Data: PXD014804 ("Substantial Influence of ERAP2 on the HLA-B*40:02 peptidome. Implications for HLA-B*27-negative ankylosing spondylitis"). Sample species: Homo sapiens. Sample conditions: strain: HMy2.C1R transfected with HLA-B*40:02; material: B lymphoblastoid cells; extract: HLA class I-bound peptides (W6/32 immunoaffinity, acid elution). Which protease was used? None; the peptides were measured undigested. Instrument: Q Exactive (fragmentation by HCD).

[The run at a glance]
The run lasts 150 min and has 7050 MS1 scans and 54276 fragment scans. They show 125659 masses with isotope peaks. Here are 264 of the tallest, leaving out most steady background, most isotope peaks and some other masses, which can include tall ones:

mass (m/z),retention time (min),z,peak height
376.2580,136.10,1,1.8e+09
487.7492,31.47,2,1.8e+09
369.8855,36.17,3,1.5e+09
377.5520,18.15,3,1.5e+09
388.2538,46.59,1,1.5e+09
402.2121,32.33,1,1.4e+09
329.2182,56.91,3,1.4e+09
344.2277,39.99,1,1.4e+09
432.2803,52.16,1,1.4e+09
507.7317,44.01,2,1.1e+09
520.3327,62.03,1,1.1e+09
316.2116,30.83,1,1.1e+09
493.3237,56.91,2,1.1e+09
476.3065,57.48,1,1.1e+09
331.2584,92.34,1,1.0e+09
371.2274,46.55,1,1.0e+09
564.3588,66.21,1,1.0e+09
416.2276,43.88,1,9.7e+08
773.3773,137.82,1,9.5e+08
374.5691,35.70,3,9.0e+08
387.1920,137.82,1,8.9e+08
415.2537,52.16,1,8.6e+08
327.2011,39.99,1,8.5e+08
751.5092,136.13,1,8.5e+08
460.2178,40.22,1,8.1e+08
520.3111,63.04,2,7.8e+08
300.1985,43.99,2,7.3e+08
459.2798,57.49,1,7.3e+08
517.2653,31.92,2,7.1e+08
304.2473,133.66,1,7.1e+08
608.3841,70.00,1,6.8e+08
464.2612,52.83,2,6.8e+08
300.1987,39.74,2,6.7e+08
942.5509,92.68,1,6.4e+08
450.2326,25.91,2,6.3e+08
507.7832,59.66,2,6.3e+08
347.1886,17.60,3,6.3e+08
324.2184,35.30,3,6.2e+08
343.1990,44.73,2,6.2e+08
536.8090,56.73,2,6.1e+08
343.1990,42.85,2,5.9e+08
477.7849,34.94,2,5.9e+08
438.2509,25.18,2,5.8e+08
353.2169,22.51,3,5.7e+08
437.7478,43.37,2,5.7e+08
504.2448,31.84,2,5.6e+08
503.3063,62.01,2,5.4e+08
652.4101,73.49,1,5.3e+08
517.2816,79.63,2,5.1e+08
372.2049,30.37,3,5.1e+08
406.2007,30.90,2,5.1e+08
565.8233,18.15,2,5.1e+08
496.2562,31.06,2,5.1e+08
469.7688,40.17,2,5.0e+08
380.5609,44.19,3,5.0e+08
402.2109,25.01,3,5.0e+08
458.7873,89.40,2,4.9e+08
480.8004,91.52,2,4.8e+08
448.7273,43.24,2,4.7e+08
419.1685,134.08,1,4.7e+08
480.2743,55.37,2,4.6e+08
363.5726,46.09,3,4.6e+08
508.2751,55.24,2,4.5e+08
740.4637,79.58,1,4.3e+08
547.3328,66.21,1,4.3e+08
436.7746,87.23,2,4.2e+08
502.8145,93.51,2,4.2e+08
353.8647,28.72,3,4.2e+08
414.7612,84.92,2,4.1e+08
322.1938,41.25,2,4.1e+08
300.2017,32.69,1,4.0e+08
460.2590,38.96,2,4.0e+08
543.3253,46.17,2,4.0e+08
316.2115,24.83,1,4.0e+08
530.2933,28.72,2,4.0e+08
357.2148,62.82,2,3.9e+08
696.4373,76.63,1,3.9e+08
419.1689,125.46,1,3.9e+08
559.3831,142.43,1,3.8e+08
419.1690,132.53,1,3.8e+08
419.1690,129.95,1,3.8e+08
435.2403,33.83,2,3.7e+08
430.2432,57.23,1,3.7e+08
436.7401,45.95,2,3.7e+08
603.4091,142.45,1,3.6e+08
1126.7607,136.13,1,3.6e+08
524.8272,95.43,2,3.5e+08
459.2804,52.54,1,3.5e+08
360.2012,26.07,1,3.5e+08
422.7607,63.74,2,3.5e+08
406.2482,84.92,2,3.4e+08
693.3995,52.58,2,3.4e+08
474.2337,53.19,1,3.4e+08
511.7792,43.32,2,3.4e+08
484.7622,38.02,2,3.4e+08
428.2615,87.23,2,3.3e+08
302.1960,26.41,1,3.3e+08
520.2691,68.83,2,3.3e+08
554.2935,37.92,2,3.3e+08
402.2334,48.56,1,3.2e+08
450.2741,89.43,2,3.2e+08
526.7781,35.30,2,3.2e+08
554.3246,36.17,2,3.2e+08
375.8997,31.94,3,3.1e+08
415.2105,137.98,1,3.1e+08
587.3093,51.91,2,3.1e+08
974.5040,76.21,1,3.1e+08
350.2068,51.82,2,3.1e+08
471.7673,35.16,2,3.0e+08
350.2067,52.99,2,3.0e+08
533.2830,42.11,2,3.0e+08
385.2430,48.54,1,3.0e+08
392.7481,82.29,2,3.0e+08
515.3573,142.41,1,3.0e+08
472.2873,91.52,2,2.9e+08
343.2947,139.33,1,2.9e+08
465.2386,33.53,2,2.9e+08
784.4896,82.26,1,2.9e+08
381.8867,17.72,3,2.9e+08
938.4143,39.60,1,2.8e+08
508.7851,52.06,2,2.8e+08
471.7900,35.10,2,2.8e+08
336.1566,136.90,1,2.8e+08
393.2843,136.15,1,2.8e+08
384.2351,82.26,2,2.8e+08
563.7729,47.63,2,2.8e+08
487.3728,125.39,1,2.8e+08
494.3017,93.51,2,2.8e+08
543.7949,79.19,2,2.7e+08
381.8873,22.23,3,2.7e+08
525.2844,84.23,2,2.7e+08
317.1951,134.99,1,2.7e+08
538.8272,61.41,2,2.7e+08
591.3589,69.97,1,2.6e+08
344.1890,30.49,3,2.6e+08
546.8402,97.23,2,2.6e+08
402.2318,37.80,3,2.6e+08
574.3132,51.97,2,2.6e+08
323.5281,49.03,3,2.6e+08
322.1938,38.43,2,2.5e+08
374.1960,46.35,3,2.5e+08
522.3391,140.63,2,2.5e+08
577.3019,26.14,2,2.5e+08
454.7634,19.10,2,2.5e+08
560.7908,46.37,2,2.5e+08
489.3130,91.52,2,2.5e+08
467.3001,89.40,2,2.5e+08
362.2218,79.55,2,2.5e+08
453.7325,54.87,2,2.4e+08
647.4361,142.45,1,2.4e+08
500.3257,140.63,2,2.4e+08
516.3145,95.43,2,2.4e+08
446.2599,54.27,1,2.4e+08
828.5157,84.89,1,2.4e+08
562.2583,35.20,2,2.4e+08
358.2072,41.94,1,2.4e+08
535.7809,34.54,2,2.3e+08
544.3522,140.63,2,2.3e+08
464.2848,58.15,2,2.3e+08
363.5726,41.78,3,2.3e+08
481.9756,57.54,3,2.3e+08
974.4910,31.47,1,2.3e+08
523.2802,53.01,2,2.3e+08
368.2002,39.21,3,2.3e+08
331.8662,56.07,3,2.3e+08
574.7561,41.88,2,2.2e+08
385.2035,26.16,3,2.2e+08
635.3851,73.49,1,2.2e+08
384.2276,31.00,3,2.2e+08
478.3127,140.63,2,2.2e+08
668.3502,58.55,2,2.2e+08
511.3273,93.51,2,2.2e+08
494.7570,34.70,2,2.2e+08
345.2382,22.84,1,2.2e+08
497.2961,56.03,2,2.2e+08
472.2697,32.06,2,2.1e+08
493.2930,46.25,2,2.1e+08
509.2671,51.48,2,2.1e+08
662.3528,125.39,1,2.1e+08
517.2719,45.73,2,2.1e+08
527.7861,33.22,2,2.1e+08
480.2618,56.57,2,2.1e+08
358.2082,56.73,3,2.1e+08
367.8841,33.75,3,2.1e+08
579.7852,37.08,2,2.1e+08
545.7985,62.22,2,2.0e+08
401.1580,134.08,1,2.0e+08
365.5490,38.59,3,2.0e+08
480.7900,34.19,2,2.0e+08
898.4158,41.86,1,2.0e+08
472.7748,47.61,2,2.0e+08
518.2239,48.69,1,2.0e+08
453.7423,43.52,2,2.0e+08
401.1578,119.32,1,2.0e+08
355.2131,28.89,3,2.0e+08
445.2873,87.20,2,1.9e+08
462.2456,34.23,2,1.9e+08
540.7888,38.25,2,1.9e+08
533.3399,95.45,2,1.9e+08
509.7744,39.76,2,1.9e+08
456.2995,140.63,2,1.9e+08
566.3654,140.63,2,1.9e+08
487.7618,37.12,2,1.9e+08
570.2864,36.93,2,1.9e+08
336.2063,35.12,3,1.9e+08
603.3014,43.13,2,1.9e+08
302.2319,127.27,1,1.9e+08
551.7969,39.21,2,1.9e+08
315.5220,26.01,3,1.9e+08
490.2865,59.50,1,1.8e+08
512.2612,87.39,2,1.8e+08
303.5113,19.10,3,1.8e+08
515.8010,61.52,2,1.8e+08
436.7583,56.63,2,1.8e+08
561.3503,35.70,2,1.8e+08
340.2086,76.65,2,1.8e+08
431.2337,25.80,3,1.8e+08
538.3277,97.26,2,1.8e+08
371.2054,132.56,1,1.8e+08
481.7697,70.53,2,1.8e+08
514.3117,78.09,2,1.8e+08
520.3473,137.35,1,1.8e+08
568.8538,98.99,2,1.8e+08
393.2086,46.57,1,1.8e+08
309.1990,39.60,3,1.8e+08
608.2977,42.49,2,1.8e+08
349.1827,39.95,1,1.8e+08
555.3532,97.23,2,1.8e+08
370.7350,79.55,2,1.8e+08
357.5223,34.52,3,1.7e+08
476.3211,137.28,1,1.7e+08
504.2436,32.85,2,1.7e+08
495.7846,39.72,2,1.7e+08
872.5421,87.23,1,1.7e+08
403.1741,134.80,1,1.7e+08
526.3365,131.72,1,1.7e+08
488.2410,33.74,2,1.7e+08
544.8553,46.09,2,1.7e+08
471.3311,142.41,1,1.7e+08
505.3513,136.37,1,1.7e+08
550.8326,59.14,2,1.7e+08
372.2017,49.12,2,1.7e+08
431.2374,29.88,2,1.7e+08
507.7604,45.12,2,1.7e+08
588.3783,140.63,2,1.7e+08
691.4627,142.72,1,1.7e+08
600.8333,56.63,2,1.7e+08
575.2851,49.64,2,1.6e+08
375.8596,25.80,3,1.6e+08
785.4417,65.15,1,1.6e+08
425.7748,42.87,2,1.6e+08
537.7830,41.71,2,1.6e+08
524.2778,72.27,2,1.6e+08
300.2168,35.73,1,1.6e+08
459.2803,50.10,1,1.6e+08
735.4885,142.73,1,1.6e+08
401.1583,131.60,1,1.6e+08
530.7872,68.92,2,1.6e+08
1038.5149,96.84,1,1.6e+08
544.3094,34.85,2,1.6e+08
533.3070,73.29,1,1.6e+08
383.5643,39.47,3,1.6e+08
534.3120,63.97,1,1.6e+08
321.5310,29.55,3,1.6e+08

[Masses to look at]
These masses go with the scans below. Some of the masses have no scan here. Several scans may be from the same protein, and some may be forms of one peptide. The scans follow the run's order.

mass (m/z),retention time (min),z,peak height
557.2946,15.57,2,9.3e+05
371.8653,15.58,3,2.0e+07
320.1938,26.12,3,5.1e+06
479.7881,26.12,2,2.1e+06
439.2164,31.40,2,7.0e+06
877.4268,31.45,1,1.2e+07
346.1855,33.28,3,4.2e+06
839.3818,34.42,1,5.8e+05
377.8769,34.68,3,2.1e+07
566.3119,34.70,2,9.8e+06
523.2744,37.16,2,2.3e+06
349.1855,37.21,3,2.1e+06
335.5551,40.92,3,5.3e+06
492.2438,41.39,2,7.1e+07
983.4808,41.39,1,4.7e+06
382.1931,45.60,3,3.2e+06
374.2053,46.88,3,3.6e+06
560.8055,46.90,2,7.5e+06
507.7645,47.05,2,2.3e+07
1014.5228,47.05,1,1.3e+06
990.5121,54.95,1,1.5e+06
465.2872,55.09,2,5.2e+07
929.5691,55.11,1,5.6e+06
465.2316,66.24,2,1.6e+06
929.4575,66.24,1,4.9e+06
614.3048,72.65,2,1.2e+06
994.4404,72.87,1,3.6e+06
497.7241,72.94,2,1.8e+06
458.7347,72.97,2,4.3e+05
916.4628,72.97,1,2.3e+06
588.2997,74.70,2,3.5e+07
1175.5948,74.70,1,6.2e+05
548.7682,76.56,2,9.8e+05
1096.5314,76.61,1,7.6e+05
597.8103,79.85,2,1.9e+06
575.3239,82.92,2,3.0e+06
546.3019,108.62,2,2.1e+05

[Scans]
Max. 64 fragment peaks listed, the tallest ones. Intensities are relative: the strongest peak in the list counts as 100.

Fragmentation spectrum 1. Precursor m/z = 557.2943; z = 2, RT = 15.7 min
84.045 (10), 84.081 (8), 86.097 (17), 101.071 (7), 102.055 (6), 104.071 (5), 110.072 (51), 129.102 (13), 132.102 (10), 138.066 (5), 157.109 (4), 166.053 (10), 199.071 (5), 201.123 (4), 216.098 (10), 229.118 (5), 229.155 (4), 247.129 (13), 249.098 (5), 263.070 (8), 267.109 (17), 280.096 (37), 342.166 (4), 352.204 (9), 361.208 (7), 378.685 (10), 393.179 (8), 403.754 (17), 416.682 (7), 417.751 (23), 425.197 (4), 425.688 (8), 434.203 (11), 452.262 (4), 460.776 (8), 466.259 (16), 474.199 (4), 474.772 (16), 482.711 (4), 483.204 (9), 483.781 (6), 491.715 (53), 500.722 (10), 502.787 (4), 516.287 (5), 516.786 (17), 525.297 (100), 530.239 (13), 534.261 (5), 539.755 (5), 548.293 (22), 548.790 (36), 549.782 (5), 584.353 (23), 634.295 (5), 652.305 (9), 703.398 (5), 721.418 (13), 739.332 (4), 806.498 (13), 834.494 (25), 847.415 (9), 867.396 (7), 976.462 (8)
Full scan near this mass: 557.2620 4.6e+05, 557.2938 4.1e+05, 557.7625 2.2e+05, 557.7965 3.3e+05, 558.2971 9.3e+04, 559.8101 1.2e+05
Peak labels: precursor-CH4SO(2+) = 525.297 | imm H = 110.072 | y2 = 280.096 | b7 = 834.494 | b7(2+) = 417.751 | b5 = 584.353 | precursor-H2O(2+) = 548.293 | imm L/I = 86.097 | b8(2+) = 474.772 | b8-NH3(2+) = 466.259 | y4 = 530.239 | a7 = 806.498 | imm E-H2O = 84.045 | y1 = 166.053 | y2-CH4SO = 216.098 | b6-H2O(2+) = 352.204 | y2-NH3 = 263.070 | y3 = 393.179 | imm K-NH3 = 84.081 | b6(2+) = 361.208 | imm E = 102.055 | b6-H2O = 703.398
Putative peptide: REIGKHINM[Oxidation]
Certainty: very high
From: U5 small nuclear ribonucleoprotein 200 kDa helicase (SNRNP200, O75643)
Looks chimeric with: HEKQESQDL (2+, m/z 557.26): y1 = 132.102 | y2 = 247.129 | b2 = 267.109 | b5 = 652.305 | b6 = 739.332 | y7 = 847.415 | b7 = 867.396 | y8 = 976.462

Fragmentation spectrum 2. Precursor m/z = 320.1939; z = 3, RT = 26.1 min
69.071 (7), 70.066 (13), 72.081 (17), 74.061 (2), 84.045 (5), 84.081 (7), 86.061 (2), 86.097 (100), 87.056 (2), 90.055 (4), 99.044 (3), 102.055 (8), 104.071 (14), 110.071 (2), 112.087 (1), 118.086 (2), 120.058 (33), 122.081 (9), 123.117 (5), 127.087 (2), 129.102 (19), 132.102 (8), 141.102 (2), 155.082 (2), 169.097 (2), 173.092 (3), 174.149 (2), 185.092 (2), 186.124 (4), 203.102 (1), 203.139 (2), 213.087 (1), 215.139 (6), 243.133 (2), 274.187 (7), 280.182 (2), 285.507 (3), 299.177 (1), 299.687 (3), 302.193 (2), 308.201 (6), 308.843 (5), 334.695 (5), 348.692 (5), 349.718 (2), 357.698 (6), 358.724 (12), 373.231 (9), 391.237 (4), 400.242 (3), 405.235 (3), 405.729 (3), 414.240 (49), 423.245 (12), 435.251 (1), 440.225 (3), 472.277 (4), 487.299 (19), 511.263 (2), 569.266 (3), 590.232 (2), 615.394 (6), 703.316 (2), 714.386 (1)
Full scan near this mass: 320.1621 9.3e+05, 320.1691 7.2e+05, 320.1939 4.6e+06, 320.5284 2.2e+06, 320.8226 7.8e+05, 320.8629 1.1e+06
Peak labels: imm L/I = 86.097 | b8(2+) = 414.240 | y5 = 487.299 | y8(2+) = 423.245 | y7(2+) = 358.724 | y1 = 132.102 | imm E = 102.055 | imm K-NH3 = 84.081 | y6 = 615.394 | a2 = 215.139 | y6(2+) = 308.201 | imm E-H2O = 84.045 | int KG = 186.124 | b4 = 472.277 | b8-H2O(2+) = 405.235 | y6-NH3(2+) = 299.687 | b8-NH3(2+) = 405.729 | b2 = 243.133 | imm T = 74.061 | y2 = 203.139 | y7-H2O(2+) = 349.718 | imm R-NH3 = 112.087
Putative peptide: IETKGRAAL
Certainty: very high
From: Nucleolar protein 14 (NOP14, P78316)

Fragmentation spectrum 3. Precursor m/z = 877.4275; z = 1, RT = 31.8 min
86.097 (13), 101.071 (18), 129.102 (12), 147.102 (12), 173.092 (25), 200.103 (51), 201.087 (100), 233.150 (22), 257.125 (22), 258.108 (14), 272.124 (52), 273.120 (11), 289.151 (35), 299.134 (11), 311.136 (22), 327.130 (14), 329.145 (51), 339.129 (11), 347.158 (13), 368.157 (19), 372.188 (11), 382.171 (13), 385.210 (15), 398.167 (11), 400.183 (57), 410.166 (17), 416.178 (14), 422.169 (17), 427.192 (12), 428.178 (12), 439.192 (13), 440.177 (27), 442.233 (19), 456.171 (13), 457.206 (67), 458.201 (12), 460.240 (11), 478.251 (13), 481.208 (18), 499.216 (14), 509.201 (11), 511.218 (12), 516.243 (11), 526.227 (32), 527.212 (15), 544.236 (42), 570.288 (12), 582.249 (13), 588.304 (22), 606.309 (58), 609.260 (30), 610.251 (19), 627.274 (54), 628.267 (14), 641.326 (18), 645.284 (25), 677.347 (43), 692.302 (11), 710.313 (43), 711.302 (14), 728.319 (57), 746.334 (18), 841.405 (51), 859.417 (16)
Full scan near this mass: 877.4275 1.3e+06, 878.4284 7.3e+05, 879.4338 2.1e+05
Peak labels: b2 = 201.087 | b5 = 457.206 | y6 = 606.309 | b4 = 400.183 | b8-H2O = 728.319 | b7-H2O = 627.274 | b3 = 272.124 | int AQ = 200.103 | int EAQ = 329.145 | y7 = 677.347 | b6 = 544.236 | b6-H2O = 526.227 | b5-NH3 = 440.177 | b7 = 645.284 | a2 = 173.092 | int EAQ-H2O = 311.136 | y2 = 233.150 | int AQG = 257.125 | y6-H2O = 588.304 | imm Q = 101.071 | b8 = 746.334 | precursor-H2O = 859.417 | b6-NH3 = 527.212 | y5 = 478.251 | b5-H2O = 439.192 | int GSTT = 347.158 | imm L/I = 86.097 | b4-H2O = 382.171 | int QGS = 273.120 | y5-H2O = 460.240 | a6 = 516.243 | a4 = 372.188
Putative peptide: AEAQGSTTL
Certainty: very high
From: Nuclear pore membrane glycoprotein 210 (NUP210, Q8TEM1)

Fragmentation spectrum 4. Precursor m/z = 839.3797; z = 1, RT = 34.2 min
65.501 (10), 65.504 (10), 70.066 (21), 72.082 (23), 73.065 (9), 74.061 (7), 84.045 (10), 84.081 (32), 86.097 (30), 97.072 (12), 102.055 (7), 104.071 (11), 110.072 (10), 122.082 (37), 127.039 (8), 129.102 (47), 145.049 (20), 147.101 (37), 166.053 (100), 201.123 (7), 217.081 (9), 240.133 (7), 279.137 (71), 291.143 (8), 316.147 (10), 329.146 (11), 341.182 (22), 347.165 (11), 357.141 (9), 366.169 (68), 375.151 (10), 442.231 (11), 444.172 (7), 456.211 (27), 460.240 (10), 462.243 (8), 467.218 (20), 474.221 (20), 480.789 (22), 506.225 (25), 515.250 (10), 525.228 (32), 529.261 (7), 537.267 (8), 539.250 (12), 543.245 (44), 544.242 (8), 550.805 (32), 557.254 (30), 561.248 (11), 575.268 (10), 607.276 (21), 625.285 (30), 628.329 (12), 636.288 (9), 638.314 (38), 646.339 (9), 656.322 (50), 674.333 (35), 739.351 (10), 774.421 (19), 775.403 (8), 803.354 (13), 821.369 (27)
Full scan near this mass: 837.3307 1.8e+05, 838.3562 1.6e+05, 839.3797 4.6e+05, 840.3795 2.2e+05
Peak labels: y1 = 166.053 | y2 = 279.137 | y3 = 366.169 | b7-H2O = 656.322 | b6-H2O = 543.245 | b7 = 674.333 | imm L/I = 86.097 | y6 = 625.285 | precursor-H2O = 821.369 | b5-H2O = 456.211 | y5-H2O = 506.225 | imm V = 72.082 | y6-H2O = 607.276 | y4 = 467.218 | b5 = 474.221 | b6 = 561.248 | int DTGT = 375.151 | y5-CH4SO = 460.240 | b3 = 316.147 | a7 = 646.339 | int DT = 217.081 | int SL = 201.123 | y1-CH4SO = 102.055 | imm T = 74.061
Putative peptide: VDTGTSLM[Oxidation]
Certainty: very high
From: Cathepsin D (CTSD, P07339)

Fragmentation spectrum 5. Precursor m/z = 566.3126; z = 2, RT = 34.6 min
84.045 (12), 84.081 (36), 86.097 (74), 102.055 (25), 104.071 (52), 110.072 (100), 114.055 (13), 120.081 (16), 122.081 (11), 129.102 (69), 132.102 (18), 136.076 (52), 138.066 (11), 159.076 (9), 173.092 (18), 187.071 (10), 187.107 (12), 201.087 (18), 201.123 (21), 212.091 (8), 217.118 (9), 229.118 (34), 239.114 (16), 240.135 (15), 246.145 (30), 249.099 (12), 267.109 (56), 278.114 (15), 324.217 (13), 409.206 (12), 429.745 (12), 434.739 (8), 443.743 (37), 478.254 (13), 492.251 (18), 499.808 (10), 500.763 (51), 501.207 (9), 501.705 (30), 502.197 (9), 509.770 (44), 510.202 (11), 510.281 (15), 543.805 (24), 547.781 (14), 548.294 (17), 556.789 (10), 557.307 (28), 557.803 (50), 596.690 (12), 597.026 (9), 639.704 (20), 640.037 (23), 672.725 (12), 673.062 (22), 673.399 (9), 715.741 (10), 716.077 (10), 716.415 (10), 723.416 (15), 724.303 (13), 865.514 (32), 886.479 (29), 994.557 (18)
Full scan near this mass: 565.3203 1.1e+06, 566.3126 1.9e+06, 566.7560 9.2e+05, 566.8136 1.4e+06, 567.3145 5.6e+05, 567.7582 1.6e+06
Peak labels: imm H = 110.072 | imm L/I = 86.097 | b2 = 267.109 | imm Y = 136.076 | b8(2+) = 500.763 | precursor-NH3(2+) = 557.803 | b7(2+) = 443.743 | imm K-NH3 = 84.081 | y2-NH3 = 229.118 | y7 = 865.514 | y2 = 246.145 | b7 = 886.479 | precursor-H2O(2+) = 557.307 | imm E = 102.055 | int SI = 201.123 | b8-NH3(2+) = 492.251 | y1 = 132.102 | y8 = 994.557 | a2 = 239.114 | b6 = 723.416 | int YN = 278.114 | y3 = 409.206 | imm E-H2O = 84.045 | b2-H2O = 249.099 | b7-H2O(2+) = 434.739
Putative peptide: HEKKSIYNL
Certainty: very high
From: Nucleolar protein 14 (NOP14, P78316)

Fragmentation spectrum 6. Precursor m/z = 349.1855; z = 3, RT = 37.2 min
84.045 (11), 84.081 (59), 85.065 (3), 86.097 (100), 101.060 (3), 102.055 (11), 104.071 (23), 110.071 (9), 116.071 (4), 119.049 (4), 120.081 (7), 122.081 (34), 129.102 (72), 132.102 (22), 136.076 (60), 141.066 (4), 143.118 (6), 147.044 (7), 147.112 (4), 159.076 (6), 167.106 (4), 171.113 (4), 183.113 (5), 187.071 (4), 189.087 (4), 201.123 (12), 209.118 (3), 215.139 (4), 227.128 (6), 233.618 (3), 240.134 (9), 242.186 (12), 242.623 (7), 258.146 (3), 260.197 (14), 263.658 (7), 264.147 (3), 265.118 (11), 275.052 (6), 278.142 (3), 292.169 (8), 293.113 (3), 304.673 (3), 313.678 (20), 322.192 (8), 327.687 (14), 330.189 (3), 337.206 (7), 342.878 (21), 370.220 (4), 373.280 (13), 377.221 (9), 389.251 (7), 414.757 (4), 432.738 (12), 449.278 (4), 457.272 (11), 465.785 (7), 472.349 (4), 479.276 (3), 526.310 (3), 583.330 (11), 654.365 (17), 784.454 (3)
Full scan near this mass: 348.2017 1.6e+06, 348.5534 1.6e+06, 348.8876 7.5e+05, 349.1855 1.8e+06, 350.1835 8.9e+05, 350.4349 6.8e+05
Peak labels: imm L/I = 86.097 | imm Y = 136.076 | y6 = 654.365 | y6(2+) = 327.687 | y8-H2O(2+) = 432.738 | y5 = 583.330 | imm E-H2O = 84.045 | y1-H2O = 102.055 | a2 = 265.118 | y7(2+) = 377.221 | imm H = 110.071 | y5(2+) = 292.169 | y3 = 389.251 | y4(2+) = 263.658 | y4 = 526.310 | b2 = 293.113
Putative peptide: YEVAGHLRT
Certainty: very high
From: Nuclear pore membrane glycoprotein 210 (NUP210, Q8TEM1)

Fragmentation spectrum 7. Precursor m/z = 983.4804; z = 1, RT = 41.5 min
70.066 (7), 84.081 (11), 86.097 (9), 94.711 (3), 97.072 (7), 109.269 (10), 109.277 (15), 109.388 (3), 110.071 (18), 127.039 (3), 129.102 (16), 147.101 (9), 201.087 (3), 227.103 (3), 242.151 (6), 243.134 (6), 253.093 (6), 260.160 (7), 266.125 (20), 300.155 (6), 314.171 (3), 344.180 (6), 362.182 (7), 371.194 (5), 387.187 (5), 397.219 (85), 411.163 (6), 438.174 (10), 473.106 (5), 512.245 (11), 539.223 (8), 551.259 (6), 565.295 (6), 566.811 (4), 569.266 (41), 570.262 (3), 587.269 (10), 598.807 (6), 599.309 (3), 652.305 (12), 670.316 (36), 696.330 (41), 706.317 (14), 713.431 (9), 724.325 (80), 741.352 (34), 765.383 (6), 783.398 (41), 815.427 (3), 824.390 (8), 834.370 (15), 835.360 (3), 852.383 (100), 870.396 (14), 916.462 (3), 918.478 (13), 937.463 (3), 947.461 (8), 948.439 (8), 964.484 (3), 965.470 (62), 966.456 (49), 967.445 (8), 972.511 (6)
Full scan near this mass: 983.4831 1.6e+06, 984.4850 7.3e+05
Peak labels: b8 = 852.383 | y3 = 397.219 | b7 = 724.325 | precursor-H2O = 965.470 | precursor-NH3 = 966.456 | a7 = 696.330 | y7 = 783.398 | y5 = 569.266 | y6 = 670.316 | int HQ = 266.125 | imm H = 110.071 | b8-H2O = 834.370 | b7-H2O = 706.317 | y6-H2O = 652.305 | y4 = 512.245 | b6 = 587.269 | int GDHQ = 438.174 | imm L/I = 86.097 | a8 = 824.390 | y2 = 260.160 | int DH = 253.093 | int TGDH = 411.163 | int EL = 243.134 | y2-H2O = 242.151 | int ELT = 344.180 | y5-H2O = 551.259 | y7-H2O = 765.383 | int LTGD = 387.187 | b3 = 314.171 | b2 = 201.087 | b8-NH3 = 835.360
Putative peptide: AELTGDHQL
Certainty: very high
From: U5 small nuclear ribonucleoprotein 200 kDa helicase (SNRNP200, O75643)

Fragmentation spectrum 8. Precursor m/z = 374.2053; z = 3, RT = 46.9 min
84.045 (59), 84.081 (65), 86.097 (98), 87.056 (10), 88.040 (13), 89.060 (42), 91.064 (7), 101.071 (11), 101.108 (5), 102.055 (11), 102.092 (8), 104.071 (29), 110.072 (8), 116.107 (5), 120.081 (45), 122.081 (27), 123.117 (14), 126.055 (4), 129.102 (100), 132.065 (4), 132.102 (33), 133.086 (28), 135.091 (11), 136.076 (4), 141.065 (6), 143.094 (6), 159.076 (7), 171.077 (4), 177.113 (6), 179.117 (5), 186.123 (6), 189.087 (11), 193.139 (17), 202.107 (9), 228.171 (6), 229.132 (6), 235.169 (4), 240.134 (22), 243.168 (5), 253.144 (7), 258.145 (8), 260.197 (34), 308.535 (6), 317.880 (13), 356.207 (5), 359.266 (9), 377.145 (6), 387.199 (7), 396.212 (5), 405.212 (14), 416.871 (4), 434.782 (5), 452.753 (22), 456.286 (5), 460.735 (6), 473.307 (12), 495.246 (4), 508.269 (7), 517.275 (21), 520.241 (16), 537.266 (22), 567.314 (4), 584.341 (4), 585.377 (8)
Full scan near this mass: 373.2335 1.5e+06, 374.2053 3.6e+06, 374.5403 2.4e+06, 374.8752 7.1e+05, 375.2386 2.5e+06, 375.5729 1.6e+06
Peak labels: imm L/I = 86.097 | imm K-NH3 = 84.081 | imm E-H2O = 84.045 | imm F = 120.081 | y2 = 260.197 | y1 = 132.102 | b2-H2O = 240.134 | b4 = 520.241 | b3 = 405.212 | imm D = 88.040 | y4 = 473.307 | imm Q = 101.071 | imm E = 102.055 | imm N = 87.056 | y3 = 359.266 | b2 = 258.145 | b3-H2O = 387.199 | y2-NH3 = 243.168 | a1 = 101.108 | y4-NH3 = 456.286 | y5-NH3 = 584.341
Putative peptide: KEFDQNVKL
Certainty: very high
From: Cysteine and histidine-rich domain-containing protein 1 (CHORDC1, Q9UHD1)

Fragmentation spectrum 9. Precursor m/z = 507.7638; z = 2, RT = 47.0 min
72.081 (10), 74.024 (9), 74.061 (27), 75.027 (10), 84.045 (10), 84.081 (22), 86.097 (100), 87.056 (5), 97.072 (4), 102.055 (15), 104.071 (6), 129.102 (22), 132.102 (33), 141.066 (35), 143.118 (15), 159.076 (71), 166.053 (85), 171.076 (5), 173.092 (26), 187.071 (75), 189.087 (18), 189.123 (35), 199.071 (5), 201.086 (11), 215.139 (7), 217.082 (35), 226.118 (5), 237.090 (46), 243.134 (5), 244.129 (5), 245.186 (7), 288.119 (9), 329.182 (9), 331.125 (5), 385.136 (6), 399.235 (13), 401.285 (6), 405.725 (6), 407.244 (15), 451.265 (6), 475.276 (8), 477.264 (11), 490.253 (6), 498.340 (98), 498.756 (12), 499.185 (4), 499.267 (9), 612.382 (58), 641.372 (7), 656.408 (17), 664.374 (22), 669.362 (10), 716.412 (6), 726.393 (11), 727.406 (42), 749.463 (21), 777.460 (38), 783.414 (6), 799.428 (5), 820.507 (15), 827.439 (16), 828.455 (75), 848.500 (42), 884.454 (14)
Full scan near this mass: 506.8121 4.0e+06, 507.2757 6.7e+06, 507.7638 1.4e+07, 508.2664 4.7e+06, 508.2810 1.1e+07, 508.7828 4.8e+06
Peak labels: imm L/I = 86.097 | y4 = 498.340 | b2 = 187.071 | y7 = 828.455 | a2 = 159.076 | y5 = 612.382 | y6 = 727.406 | int TD = 217.082 | y1 = 132.102 | imm T = 74.061 | int TD-CO = 189.087 | imm E = 102.055 | precursor-H2O(2+) = 498.756 | imm E-H2O = 84.045 | b3 = 288.119 | y2 = 245.186 | b4-H2O = 385.136 | y7-H2O(2+) = 405.725 | y3 = 401.285 | int TD-H2O = 199.071 | int TDN = 331.125 | imm N = 87.056
Putative peptide: GETDNPRLL
Certainty: very high
From: Proto-oncogene c-Rel (REL, Q04864)
Looks chimeric with: GEIRNVGTGL (2+, m/z 508.28): y2 = 189.123 | b6 = 669.362 | b7 = 726.393 | b8 = 827.439 | b9 = 884.454

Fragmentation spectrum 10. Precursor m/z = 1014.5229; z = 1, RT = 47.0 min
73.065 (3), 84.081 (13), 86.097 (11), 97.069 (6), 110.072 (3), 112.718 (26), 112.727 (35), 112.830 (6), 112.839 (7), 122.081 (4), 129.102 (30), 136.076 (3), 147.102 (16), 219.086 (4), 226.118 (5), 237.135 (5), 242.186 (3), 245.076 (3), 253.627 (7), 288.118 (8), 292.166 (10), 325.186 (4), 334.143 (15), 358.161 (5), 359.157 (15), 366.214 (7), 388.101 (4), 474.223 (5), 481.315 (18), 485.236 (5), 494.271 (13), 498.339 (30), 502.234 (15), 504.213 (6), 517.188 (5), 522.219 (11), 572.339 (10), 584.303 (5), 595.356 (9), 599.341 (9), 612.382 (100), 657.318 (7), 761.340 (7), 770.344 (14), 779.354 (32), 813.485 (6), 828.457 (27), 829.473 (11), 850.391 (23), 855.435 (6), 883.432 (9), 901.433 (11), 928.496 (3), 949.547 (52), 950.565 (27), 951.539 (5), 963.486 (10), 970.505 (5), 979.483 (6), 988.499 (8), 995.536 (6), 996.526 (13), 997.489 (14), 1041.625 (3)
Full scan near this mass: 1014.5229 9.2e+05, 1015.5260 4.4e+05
Same neutral mass as scan 9, at another charge and at about the same time. Shared peaks include that scan's b3, y4, y5 and y7.
Peak labels: y5 = 612.382 | y4 = 498.339 | y7 = 828.457 | y4-NH3 = 481.315 | precursor-NH3 = 997.489 | b7 = 770.344 | imm L/I = 86.097 | b8 = 883.432 | y5-NH3 = 595.356 | b3 = 288.118 | a8 = 855.435 | b5 = 517.188
Putative peptide: GETDNPRLL
Certainty: very high
From: Proto-oncogene c-Rel (REL, Q04864)

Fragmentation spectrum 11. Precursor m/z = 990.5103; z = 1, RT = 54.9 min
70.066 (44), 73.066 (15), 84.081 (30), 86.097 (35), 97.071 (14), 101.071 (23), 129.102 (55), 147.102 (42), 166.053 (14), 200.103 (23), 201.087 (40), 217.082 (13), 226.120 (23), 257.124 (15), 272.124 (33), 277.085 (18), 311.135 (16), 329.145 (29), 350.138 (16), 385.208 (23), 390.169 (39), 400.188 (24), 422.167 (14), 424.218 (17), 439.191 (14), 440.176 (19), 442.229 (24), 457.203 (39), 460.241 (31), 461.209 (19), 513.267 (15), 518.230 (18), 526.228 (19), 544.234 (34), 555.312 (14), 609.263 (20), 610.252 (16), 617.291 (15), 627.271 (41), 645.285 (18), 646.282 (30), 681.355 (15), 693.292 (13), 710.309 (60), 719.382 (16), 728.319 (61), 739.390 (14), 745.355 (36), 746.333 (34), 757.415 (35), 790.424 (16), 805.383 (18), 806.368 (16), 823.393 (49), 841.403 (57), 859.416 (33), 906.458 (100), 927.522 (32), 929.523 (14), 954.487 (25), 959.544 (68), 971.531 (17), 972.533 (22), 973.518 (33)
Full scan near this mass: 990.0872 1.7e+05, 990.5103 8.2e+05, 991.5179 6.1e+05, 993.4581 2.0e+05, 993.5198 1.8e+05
Against scan 3, this peptide measures about 113.08 Da heavier. Recurring here: scan 3's b2, b3, b4, b5, b6, b7 and b8. Shifted by that mass: that scan's y6 to 719.382 (y7 here), y7 to 790.424 (y8 here).
Peak labels: b8-H2O = 728.319 | b9-H2O = 841.403 | b7-H2O = 627.271 | b2 = 201.087 | b5 = 457.203 | imm L/I = 86.097 | b6 = 544.234 | b8 = 746.333 | b3 = 272.124 | b9 = 859.416 | int EAQ = 329.145 | b4 = 400.188 | imm Q = 101.071 | b5-NH3 = 440.176 | b6-H2O = 526.228 | b7 = 645.285 | int EAQ-H2O = 311.135 | y7 = 719.382 | y8 = 790.424 | int AQG = 257.124 | a7 = 617.291 | b5-H2O = 439.191
Putative peptide: AEAQGSTTLL
Certainty: very high
From: Nuclear pore membrane glycoprotein 210 (NUP210, Q8TEM1)

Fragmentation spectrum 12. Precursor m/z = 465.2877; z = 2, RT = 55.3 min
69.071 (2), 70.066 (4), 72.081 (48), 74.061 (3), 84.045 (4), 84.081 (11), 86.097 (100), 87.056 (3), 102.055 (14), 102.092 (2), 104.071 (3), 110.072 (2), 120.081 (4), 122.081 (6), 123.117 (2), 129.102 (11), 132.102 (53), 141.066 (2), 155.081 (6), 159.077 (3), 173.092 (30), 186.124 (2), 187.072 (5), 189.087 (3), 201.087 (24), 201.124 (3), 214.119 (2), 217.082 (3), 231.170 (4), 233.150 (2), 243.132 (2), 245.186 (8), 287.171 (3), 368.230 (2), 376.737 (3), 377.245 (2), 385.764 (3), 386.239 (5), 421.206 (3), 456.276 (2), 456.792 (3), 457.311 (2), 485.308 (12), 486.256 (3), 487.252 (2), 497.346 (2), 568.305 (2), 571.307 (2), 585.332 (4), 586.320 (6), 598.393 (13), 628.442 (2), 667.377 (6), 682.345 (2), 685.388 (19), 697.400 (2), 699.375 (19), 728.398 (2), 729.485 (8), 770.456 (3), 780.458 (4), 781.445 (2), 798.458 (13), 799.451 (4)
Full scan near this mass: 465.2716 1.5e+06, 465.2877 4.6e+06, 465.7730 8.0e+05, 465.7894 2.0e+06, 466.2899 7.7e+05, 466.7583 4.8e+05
Peak labels: imm L/I = 86.097 | y1 = 132.102 | imm V = 72.081 | a2 = 173.092 | b2 = 201.087 | b7 = 685.388 | imm E = 102.055 | imm K-NH3 = 84.081 | y2 = 245.186 | y7 = 729.485 | b6 = 586.320 | b7-H2O = 667.377 | int TGKV = 386.239 | imm E-H2O = 84.045 | b8-H2O = 780.458 | int TG = 159.077 | imm T = 74.061 | int TGK = 287.171 | b6-H2O = 568.305 | y6 = 628.442 | int GK = 186.124 | int TG-H2O = 141.066 | b5 = 487.252 | b8-NH3 = 781.445
Putative peptide: AETGKVVII
Certainty: very high
From: Nuclear pore membrane glycoprotein 210 (NUP210, Q8TEM1)

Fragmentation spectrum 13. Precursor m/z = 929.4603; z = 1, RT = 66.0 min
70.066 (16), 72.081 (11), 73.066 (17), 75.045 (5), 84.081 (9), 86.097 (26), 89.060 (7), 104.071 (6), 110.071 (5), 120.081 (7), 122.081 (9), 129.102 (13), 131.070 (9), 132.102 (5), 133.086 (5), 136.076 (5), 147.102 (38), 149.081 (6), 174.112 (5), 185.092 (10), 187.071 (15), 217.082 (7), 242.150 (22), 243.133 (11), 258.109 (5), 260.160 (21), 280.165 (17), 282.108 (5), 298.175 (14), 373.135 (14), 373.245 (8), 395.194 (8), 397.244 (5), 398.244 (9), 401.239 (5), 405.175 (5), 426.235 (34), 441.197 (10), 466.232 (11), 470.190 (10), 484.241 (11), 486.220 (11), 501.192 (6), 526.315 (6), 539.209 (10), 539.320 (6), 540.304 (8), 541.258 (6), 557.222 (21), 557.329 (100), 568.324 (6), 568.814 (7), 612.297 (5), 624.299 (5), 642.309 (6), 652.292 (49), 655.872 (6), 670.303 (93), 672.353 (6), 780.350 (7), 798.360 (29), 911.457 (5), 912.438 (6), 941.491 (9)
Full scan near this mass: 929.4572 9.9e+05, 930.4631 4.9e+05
Peak labels: y5 = 557.329 | b7 = 670.303 | b7-H2O = 652.292 | int PSIQ = 426.235 | b8 = 798.360 | imm L/I = 86.097 | y2-H2O = 242.150 | y2 = 260.160 | b6 = 557.222 | int PSI-H2O = 280.165 | imm P = 70.066 | b2 = 187.071 | b4 = 373.135 | int PSI = 298.175 | b6-H2O = 539.209 | b5 = 470.190 | int PS = 185.092 | y3 = 373.245 | y5-NH3 = 540.304 | b8-H2O = 780.350 | y6 = 672.353 | y5-H2O = 539.320 | a7 = 642.309 | precursor-NH3 = 912.438 | y1 = 132.102 | b3 = 258.109
Putative peptide: GEADPSIQL
Certainty: very high
From: HEAT repeat-containing protein 6 (HEATR6, Q6AI08)

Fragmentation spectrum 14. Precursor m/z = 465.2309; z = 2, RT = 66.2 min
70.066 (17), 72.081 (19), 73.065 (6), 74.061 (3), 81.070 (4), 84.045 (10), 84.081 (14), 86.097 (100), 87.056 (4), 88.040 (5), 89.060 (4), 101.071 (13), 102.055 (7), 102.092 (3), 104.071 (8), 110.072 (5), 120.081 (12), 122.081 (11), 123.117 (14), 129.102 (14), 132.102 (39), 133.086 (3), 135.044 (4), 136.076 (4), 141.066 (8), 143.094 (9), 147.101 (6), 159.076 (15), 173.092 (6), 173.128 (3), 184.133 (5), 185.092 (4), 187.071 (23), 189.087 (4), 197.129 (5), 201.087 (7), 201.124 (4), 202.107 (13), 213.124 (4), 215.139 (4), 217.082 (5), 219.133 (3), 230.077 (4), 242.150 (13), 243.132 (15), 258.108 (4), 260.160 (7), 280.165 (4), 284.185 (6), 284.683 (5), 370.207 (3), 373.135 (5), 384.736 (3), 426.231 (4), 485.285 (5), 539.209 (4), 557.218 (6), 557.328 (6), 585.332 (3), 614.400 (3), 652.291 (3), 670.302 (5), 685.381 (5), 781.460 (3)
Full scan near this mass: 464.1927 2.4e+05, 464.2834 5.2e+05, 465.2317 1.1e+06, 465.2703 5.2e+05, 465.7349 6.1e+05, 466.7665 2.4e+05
The same neutral mass as scan 13, at another charge and at about the same time. The peaks in common include scan 13's b2, b3, b4, b6, b7, y1, y2 and y5.
Peak labels: imm L/I = 86.097 | y1 = 132.102 | b2 = 187.071 | imm P = 70.066 | y2-NH3 = 243.132 | a2 = 159.076 | y2-H2O = 242.150 | imm Q = 101.071 | imm E-H2O = 84.045 | imm E = 102.055 | int EA = 201.087 | y2 = 260.160 | b6 = 557.218 | int EA-CO = 173.092 | y5 = 557.328 | b4 = 373.135 | imm D = 88.040 | b7 = 670.302 | int SI = 201.124 | int PSIQ = 426.231 | b6-H2O = 539.209 | b3 = 258.108 | int PS = 185.092 | int SI-CO = 173.128 | b7-H2O = 652.291
Putative peptide: GEADPSIQL
Certainty: very high
From: HEAT repeat-containing protein 6 (HEATR6, Q6AI08)

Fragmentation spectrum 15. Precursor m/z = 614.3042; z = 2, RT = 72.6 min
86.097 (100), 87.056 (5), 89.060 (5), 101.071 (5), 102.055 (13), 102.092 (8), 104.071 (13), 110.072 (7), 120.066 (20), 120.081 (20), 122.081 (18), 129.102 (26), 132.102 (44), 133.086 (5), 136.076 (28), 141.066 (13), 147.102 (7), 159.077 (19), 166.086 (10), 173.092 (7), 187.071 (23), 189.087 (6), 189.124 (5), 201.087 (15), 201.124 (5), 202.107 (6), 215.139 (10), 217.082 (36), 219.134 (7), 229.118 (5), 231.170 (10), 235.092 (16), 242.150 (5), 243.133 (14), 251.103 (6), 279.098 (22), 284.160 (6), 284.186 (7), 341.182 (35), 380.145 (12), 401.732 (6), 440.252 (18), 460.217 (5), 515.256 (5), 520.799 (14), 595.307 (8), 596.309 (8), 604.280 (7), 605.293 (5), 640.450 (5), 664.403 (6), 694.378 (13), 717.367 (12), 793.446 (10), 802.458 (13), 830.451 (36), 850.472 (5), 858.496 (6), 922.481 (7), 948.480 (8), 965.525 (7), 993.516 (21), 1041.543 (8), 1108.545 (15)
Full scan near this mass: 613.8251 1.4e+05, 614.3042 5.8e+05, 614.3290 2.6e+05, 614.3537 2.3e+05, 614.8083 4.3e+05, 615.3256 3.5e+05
Peak labels: imm L/I = 86.097 | b7 = 830.451 | y2-H2O = 217.082 | imm Y = 136.076 | b2 = 187.071 | int YD = 279.098 | b8 = 993.516 | imm F = 120.081 | y1 = 120.066 | a2 = 159.077 | y2 = 235.092 | b9 = 1108.545 | a7 = 802.458 | y1-H2O = 102.055 | y3-H2O = 380.145 | b6 = 717.367 | y8 = 1041.543 | a8 = 965.525 | b5 = 604.280 | int YD-CO = 251.103 | imm N = 87.056 | precursor-H2O(2+) = 605.293
Putative peptide: GENFRLIYDT
Certainty: very high
From: Small ribosomal subunit protein eS4, X isoform (RPS4X, P62701)

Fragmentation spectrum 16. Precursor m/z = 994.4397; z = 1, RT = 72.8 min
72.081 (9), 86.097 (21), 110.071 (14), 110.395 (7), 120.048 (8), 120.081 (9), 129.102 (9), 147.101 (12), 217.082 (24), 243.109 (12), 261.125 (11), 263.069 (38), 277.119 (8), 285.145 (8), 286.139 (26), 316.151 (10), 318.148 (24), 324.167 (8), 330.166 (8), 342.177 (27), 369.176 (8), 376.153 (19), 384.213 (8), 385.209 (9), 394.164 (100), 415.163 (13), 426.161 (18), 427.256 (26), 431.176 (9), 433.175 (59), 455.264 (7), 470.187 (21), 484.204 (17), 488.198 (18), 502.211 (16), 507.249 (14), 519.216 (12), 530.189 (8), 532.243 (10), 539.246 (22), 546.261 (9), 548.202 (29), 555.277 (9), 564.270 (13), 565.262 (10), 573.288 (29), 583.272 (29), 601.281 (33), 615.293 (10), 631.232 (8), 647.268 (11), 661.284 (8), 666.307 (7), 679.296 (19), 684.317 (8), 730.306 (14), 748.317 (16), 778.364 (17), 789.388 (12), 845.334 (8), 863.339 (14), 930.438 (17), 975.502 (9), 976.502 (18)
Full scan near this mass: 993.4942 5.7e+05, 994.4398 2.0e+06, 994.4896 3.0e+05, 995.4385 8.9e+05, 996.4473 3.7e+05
Peak labels: y3 = 394.164 | int DGLM[Oxidation] = 433.175 | b6 = 601.281 | a6 = 573.288 | b6-H2O = 583.272 | int DGL = 286.139 | b2 = 217.082 | int GLM[Oxidation] = 318.148 | imm L/I = 86.097 | b5-H2O = 470.187 | y3-H2O = 376.153 | y6 = 679.296 | b5 = 488.198 | precursor-CH4SO = 930.438 | y7 = 778.364 | b7 = 748.317 | b8 = 863.339 | b7-H2O = 730.306 | y4 = 507.249 | y5 = 564.270 | b3 = 316.151 | imm V = 72.081 | b4 = 431.176 | int VDGL = 385.209 | y5-H2O = 546.261 | b7-CH4SO = 684.317 | y6-H2O = 661.284 | b8-H2O = 845.334 | y3-CH4SO = 330.166
Putative peptide: SEVDGLM[Oxidation]DL
Certainty: very high
From: Dehydrodolichyl diphosphate synthase complex subunit DHDDS (DHDDS, Q86SQ9)

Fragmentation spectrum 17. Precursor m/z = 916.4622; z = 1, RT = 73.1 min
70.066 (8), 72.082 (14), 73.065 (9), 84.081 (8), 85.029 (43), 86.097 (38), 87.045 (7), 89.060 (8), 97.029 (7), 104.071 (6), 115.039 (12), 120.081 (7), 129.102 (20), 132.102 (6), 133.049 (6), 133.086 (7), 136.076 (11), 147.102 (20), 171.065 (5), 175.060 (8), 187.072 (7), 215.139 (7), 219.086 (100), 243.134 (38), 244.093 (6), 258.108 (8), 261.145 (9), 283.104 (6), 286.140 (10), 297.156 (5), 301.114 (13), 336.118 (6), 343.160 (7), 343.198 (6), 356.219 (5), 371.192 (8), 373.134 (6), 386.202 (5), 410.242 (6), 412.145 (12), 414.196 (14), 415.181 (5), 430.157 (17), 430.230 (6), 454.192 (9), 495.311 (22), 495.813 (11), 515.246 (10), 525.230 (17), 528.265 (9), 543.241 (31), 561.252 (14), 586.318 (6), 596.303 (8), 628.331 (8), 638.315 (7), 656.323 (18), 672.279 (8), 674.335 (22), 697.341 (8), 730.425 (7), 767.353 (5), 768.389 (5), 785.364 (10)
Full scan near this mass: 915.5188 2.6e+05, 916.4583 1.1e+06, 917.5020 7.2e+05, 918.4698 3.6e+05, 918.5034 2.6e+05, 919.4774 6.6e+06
Peak labels: b2 = 243.134 | imm L/I = 86.097 | y6-H2O = 543.241 | y7 = 674.335 | b7 = 656.323 | y6 = 561.252 | int GDGA = 301.114 | int IGD = 286.140 | b8 = 785.364 | y2 = 261.145 | b5 = 528.265 | a7 = 628.331 | int GAE = 258.108 | y4-H2O = 371.192 | b7-H2O = 638.315 | a2 = 215.139 | int IGDG = 343.160 | int DGA = 244.093 | y1 = 132.102 | int DGAE = 373.134 | int EIGD = 415.181 | b8-H2O = 767.353 | b3 = 356.219
Putative peptide: IEIGDGAEL
Certainty: very high
From: Twinfilin-2 (TWF2, Q6IBS0)

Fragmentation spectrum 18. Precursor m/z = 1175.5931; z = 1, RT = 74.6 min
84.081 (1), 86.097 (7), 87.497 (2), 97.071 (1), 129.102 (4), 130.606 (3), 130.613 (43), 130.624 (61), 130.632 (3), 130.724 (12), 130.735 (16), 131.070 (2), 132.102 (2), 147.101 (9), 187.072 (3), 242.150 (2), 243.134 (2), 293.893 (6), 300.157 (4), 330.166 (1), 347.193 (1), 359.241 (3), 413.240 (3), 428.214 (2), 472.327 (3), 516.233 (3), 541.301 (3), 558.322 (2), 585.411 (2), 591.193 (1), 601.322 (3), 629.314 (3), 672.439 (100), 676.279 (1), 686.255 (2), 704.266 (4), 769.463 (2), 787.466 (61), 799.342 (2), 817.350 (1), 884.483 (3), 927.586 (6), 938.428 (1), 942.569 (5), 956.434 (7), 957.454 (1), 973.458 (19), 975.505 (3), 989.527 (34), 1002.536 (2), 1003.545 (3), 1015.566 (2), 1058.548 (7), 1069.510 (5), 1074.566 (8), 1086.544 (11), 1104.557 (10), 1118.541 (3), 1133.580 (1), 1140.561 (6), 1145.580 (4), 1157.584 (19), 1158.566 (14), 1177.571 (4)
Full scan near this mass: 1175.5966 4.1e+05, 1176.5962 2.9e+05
Peak labels: y6 = 672.439 | y7 = 787.466 | y9 = 989.527 | b9 = 973.458 | precursor-H2O = 1157.584 | precursor-NH3 = 1158.566 | b10 = 1086.544 | imm L/I = 86.097 | b9-NH3 = 956.434 | a10 = 1058.548 | b10-NH3 = 1069.510 | b7 = 704.266 | y4 = 472.327 | b2 = 187.072 | y3 = 359.241 | y8-H2O = 884.483 | y5 = 585.411 | b7-H2O = 686.255 | b8-H2O = 799.342 | y7-H2O = 769.463 | a7 = 676.279 | b6 = 591.193 | b8 = 817.350
Putative peptide: GESDDSILRLA
Certainty: very high
From: Small ribosomal subunit protein eS21 (RPS21, P63220)

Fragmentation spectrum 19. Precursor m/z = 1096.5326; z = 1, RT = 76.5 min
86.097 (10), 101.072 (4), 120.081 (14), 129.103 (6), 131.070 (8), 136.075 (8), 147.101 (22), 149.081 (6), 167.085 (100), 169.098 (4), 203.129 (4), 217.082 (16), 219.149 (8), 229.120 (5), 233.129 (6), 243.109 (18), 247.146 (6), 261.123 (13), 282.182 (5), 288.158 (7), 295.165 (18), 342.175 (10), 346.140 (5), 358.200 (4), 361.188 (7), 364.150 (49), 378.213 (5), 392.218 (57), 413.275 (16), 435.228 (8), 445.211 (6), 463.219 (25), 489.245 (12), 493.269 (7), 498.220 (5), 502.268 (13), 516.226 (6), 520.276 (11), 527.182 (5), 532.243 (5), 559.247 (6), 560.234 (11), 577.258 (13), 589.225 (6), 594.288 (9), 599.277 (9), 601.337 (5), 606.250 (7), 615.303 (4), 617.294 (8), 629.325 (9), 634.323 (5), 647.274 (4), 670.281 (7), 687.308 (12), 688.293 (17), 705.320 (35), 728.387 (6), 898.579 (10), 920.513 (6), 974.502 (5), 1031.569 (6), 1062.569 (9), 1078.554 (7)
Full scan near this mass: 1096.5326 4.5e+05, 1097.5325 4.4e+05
Peak labels: y3 = 392.218 | b3 = 364.150 | b6 = 705.320 | b4 = 463.219 | int NQ = 243.109 | y2 = 295.165 | b6-NH3 = 688.293 | b2 = 217.082 | imm F = 120.081 | y4-H2O = 502.268 | int PY = 261.123 | b5 = 577.258 | int FVNQ = 489.245 | b6-H2O = 687.308 | b5-NH3 = 560.234 | y4 = 520.276 | imm L/I = 86.097 | int VNQ = 342.175 | y5-NH3 = 617.294 | imm Y = 136.075 | int FV-CO = 219.149 | int FVN = 361.188 | b4-H2O = 445.211 | b5-H2O = 559.247 | int PY-CO = 233.129 | int FV = 247.146 | y5 = 634.323 | imm Q = 101.072
Putative peptide: SEFVNQPYL
Certainty: very high
From: Guanylate cyclase soluble subunit alpha-1 (GUCY1A1, Q02108)

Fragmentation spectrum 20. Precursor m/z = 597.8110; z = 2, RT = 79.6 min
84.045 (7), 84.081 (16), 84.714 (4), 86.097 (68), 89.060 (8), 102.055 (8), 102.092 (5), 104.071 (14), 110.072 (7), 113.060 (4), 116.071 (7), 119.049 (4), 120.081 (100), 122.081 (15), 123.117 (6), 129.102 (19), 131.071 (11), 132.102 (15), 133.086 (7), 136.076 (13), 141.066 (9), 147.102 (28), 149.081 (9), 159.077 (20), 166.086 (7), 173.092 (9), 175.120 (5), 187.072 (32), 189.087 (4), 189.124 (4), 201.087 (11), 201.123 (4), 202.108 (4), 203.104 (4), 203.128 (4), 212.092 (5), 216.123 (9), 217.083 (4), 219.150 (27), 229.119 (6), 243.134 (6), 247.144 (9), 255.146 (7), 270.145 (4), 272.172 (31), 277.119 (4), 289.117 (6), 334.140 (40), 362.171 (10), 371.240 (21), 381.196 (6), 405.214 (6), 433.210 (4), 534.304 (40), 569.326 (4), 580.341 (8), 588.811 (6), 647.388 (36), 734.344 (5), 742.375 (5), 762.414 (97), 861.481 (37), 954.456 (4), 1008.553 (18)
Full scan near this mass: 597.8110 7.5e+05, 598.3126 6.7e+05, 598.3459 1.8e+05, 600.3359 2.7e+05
Peak labels: imm F = 120.081 | y6 = 762.414 | imm L/I = 86.097 | b3 = 334.140 | y4 = 534.304 | y7 = 861.481 | y5 = 647.388 | b2 = 187.072 | y2 = 272.172 | int FV-CO = 219.150 | y3 = 371.240 | a2 = 159.077 | y8 = 1008.553 | imm Y = 136.076 | int FVD = 362.171 | int FV = 247.144 | imm E = 102.055 | y2-NH3 = 255.146 | imm E-H2O = 84.045 | precursor-H2O(2+) = 588.811 | int DL = 229.119 | a4 = 405.214 | y1 = 175.120 | int EF = 277.119 | int DL-CO = 201.123 | b4 = 433.210
Putative peptide: GEFVDLYVPR
Certainty: very high
From: Small ribosomal subunit protein eS21 (RPS21, P63220)

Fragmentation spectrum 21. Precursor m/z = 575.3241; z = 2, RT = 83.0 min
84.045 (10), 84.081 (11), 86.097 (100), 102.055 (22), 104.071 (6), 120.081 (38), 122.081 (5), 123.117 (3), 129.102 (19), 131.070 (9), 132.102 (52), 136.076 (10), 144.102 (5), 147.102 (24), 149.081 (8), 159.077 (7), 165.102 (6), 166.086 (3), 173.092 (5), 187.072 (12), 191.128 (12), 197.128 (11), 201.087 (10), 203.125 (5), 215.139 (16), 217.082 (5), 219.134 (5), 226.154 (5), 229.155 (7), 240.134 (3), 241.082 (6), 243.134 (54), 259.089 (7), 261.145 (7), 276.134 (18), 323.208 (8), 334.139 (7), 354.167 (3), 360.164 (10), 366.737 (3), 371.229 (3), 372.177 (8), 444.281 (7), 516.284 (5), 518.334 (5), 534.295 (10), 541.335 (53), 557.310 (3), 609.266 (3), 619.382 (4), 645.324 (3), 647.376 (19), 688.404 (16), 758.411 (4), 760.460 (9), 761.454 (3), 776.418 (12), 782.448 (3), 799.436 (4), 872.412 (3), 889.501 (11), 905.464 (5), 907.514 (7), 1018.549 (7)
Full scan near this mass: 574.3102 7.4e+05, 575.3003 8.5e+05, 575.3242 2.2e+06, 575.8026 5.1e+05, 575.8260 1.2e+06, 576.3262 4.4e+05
Peak labels: imm L/I = 86.097 | b2 = 243.134 | y1 = 132.102 | imm E = 102.055 | b5 = 647.376 | a2 = 215.139 | b7 = 889.501 | imm K-NH3 = 84.081 | imm Y = 136.076 | imm E-H2O = 84.045 | b4 = 534.295 | b6 = 760.460 | y3-H2O = 372.177 | y2 = 261.145 | b8 = 1018.549 | y7 = 907.514 | int KYII = 518.334 | b4-H2O = 516.284 | a5 = 619.382 | b3 = 371.229
Putative peptide: LEKYIIEEL
Certainty: very high
From: Isoleucine--tRNA ligase, cytoplasmic (IARS1, P41252)

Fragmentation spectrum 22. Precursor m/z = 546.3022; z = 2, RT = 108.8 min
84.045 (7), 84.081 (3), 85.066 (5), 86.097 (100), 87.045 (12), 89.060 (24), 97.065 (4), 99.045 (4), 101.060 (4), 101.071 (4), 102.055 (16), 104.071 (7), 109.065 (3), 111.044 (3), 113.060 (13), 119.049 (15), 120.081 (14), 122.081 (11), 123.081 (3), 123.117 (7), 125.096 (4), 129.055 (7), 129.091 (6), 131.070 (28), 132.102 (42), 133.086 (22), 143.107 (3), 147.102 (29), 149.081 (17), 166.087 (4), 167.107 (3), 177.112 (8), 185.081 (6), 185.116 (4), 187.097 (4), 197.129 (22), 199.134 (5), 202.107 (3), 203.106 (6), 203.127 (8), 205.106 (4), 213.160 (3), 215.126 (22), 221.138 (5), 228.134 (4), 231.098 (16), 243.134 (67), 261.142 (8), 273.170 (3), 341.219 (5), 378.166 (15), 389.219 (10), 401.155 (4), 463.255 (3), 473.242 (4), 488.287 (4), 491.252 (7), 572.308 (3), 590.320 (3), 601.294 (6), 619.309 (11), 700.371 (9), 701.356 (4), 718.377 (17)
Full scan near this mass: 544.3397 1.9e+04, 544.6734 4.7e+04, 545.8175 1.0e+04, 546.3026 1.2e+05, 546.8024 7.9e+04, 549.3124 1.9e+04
Peak labels: imm L/I = 86.097 | y2-H2O = 243.134 | y1 = 132.102 | b6 = 718.377 | b2 = 231.098 | imm E = 102.055 | b3 = 378.166 | imm F = 120.081 | b5 = 619.309 | int FLQ = 389.219 | b6-H2O = 700.371 | y2 = 261.142 | b4 = 491.252 | imm E-H2O = 84.045 | b5-H2O = 601.294 | int LQV = 341.219 | b6-NH3 = 701.356 | int QV = 228.134 | int FLQV = 488.287 | b4-H2O = 473.242 | imm Q = 101.071 | int VI = 213.160 | a4 = 463.255
Putative peptide: TEFLQVIEI
Certainty: very high
From: BRISC complex subunit Abraxas 2 (ABRAXAS2, Q15018)

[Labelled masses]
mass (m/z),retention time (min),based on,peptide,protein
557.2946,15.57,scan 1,REIGKHINM[Oxidation],SNRNP200
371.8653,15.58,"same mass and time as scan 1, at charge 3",REIGKHINM[Oxidation],SNRNP200
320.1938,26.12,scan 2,IETKGRAAL,NOP14
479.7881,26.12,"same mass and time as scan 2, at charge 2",IETKGRAAL,NOP14
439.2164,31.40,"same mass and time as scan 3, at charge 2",AEAQGSTTL,NUP210
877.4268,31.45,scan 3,AEAQGSTTL,NUP210
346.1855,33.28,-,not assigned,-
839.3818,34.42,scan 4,VDTGTSLM[Oxidation],CTSD
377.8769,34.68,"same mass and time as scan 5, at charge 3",HEKKSIYNL,NOP14
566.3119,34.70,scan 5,HEKKSIYNL,NOP14
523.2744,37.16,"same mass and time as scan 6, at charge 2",YEVAGHLRT,NUP210
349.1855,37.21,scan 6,YEVAGHLRT,NUP210
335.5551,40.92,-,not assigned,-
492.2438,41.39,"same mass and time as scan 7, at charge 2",AELTGDHQL,SNRNP200
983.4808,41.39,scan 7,AELTGDHQL,SNRNP200
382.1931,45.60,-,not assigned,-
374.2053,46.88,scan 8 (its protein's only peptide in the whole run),KEFDQNVKL,CHORDC1 (rests on one peptide)
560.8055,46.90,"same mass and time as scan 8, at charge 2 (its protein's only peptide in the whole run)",KEFDQNVKL,CHORDC1 (rests on one peptide)
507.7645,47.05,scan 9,GETDNPRLL,REL
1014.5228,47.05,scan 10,GETDNPRLL,REL
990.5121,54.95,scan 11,AEAQGSTTLL,NUP210
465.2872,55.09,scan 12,AETGKVVII,NUP210
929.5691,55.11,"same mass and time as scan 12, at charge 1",AETGKVVII,NUP210
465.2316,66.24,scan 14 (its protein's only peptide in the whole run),GEADPSIQL,HEATR6 (rests on one peptide)
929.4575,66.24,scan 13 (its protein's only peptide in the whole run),GEADPSIQL,HEATR6 (rests on one peptide)
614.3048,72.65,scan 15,GENFRLIYDT,RPS4X
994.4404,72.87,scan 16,SEVDGLM[Oxidation]DL,DHDDS
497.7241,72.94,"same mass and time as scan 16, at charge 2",SEVDGLM[Oxidation]DL,DHDDS
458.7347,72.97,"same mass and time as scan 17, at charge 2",IEIGDGAEL,TWF2
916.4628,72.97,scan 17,IEIGDGAEL,TWF2
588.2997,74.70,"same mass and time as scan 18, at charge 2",GESDDSILRLA,RPS21
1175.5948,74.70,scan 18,GESDDSILRLA,RPS21
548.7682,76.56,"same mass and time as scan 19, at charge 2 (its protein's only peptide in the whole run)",SEFVNQPYL,GUCY1A1 (rests on one peptide)
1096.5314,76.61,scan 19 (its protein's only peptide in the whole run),SEFVNQPYL,GUCY1A1 (rests on one peptide)
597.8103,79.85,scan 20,GEFVDLYVPR,RPS21
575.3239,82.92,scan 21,LEKYIIEEL,IARS1
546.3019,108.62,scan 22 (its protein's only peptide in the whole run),TEFLQVIEI,ABRAXAS2 (rests on one peptide)

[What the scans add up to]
- Scans 1 and 7: 2 peptides of U5 small nuclear ribonucleoprotein 200 kDa helicase (SNRNP200, O75643). These scans cover residues 519-527 and 567-575 of its 2136 residues.
- Scans 2 and 5: 2 peptides of Nucleolar protein 14 (NOP14, P78316). These scans cover residues 113-121 and 532-540 of its 857 residues.
- Scans 3, 6, 11 and 12: 4 peptides of Nuclear pore membrane glycoprotein 210 (NUP210, Q8TEM1). These scans cover residues 612-621, 1147-1155 and 1537-1545 of its 1887 residues.
- Scans 18 and 20: 2 peptides of Small ribosomal subunit protein eS21 (RPS21, P63220). These scans cover residues 6-15 and 63-73 of its 83 residues.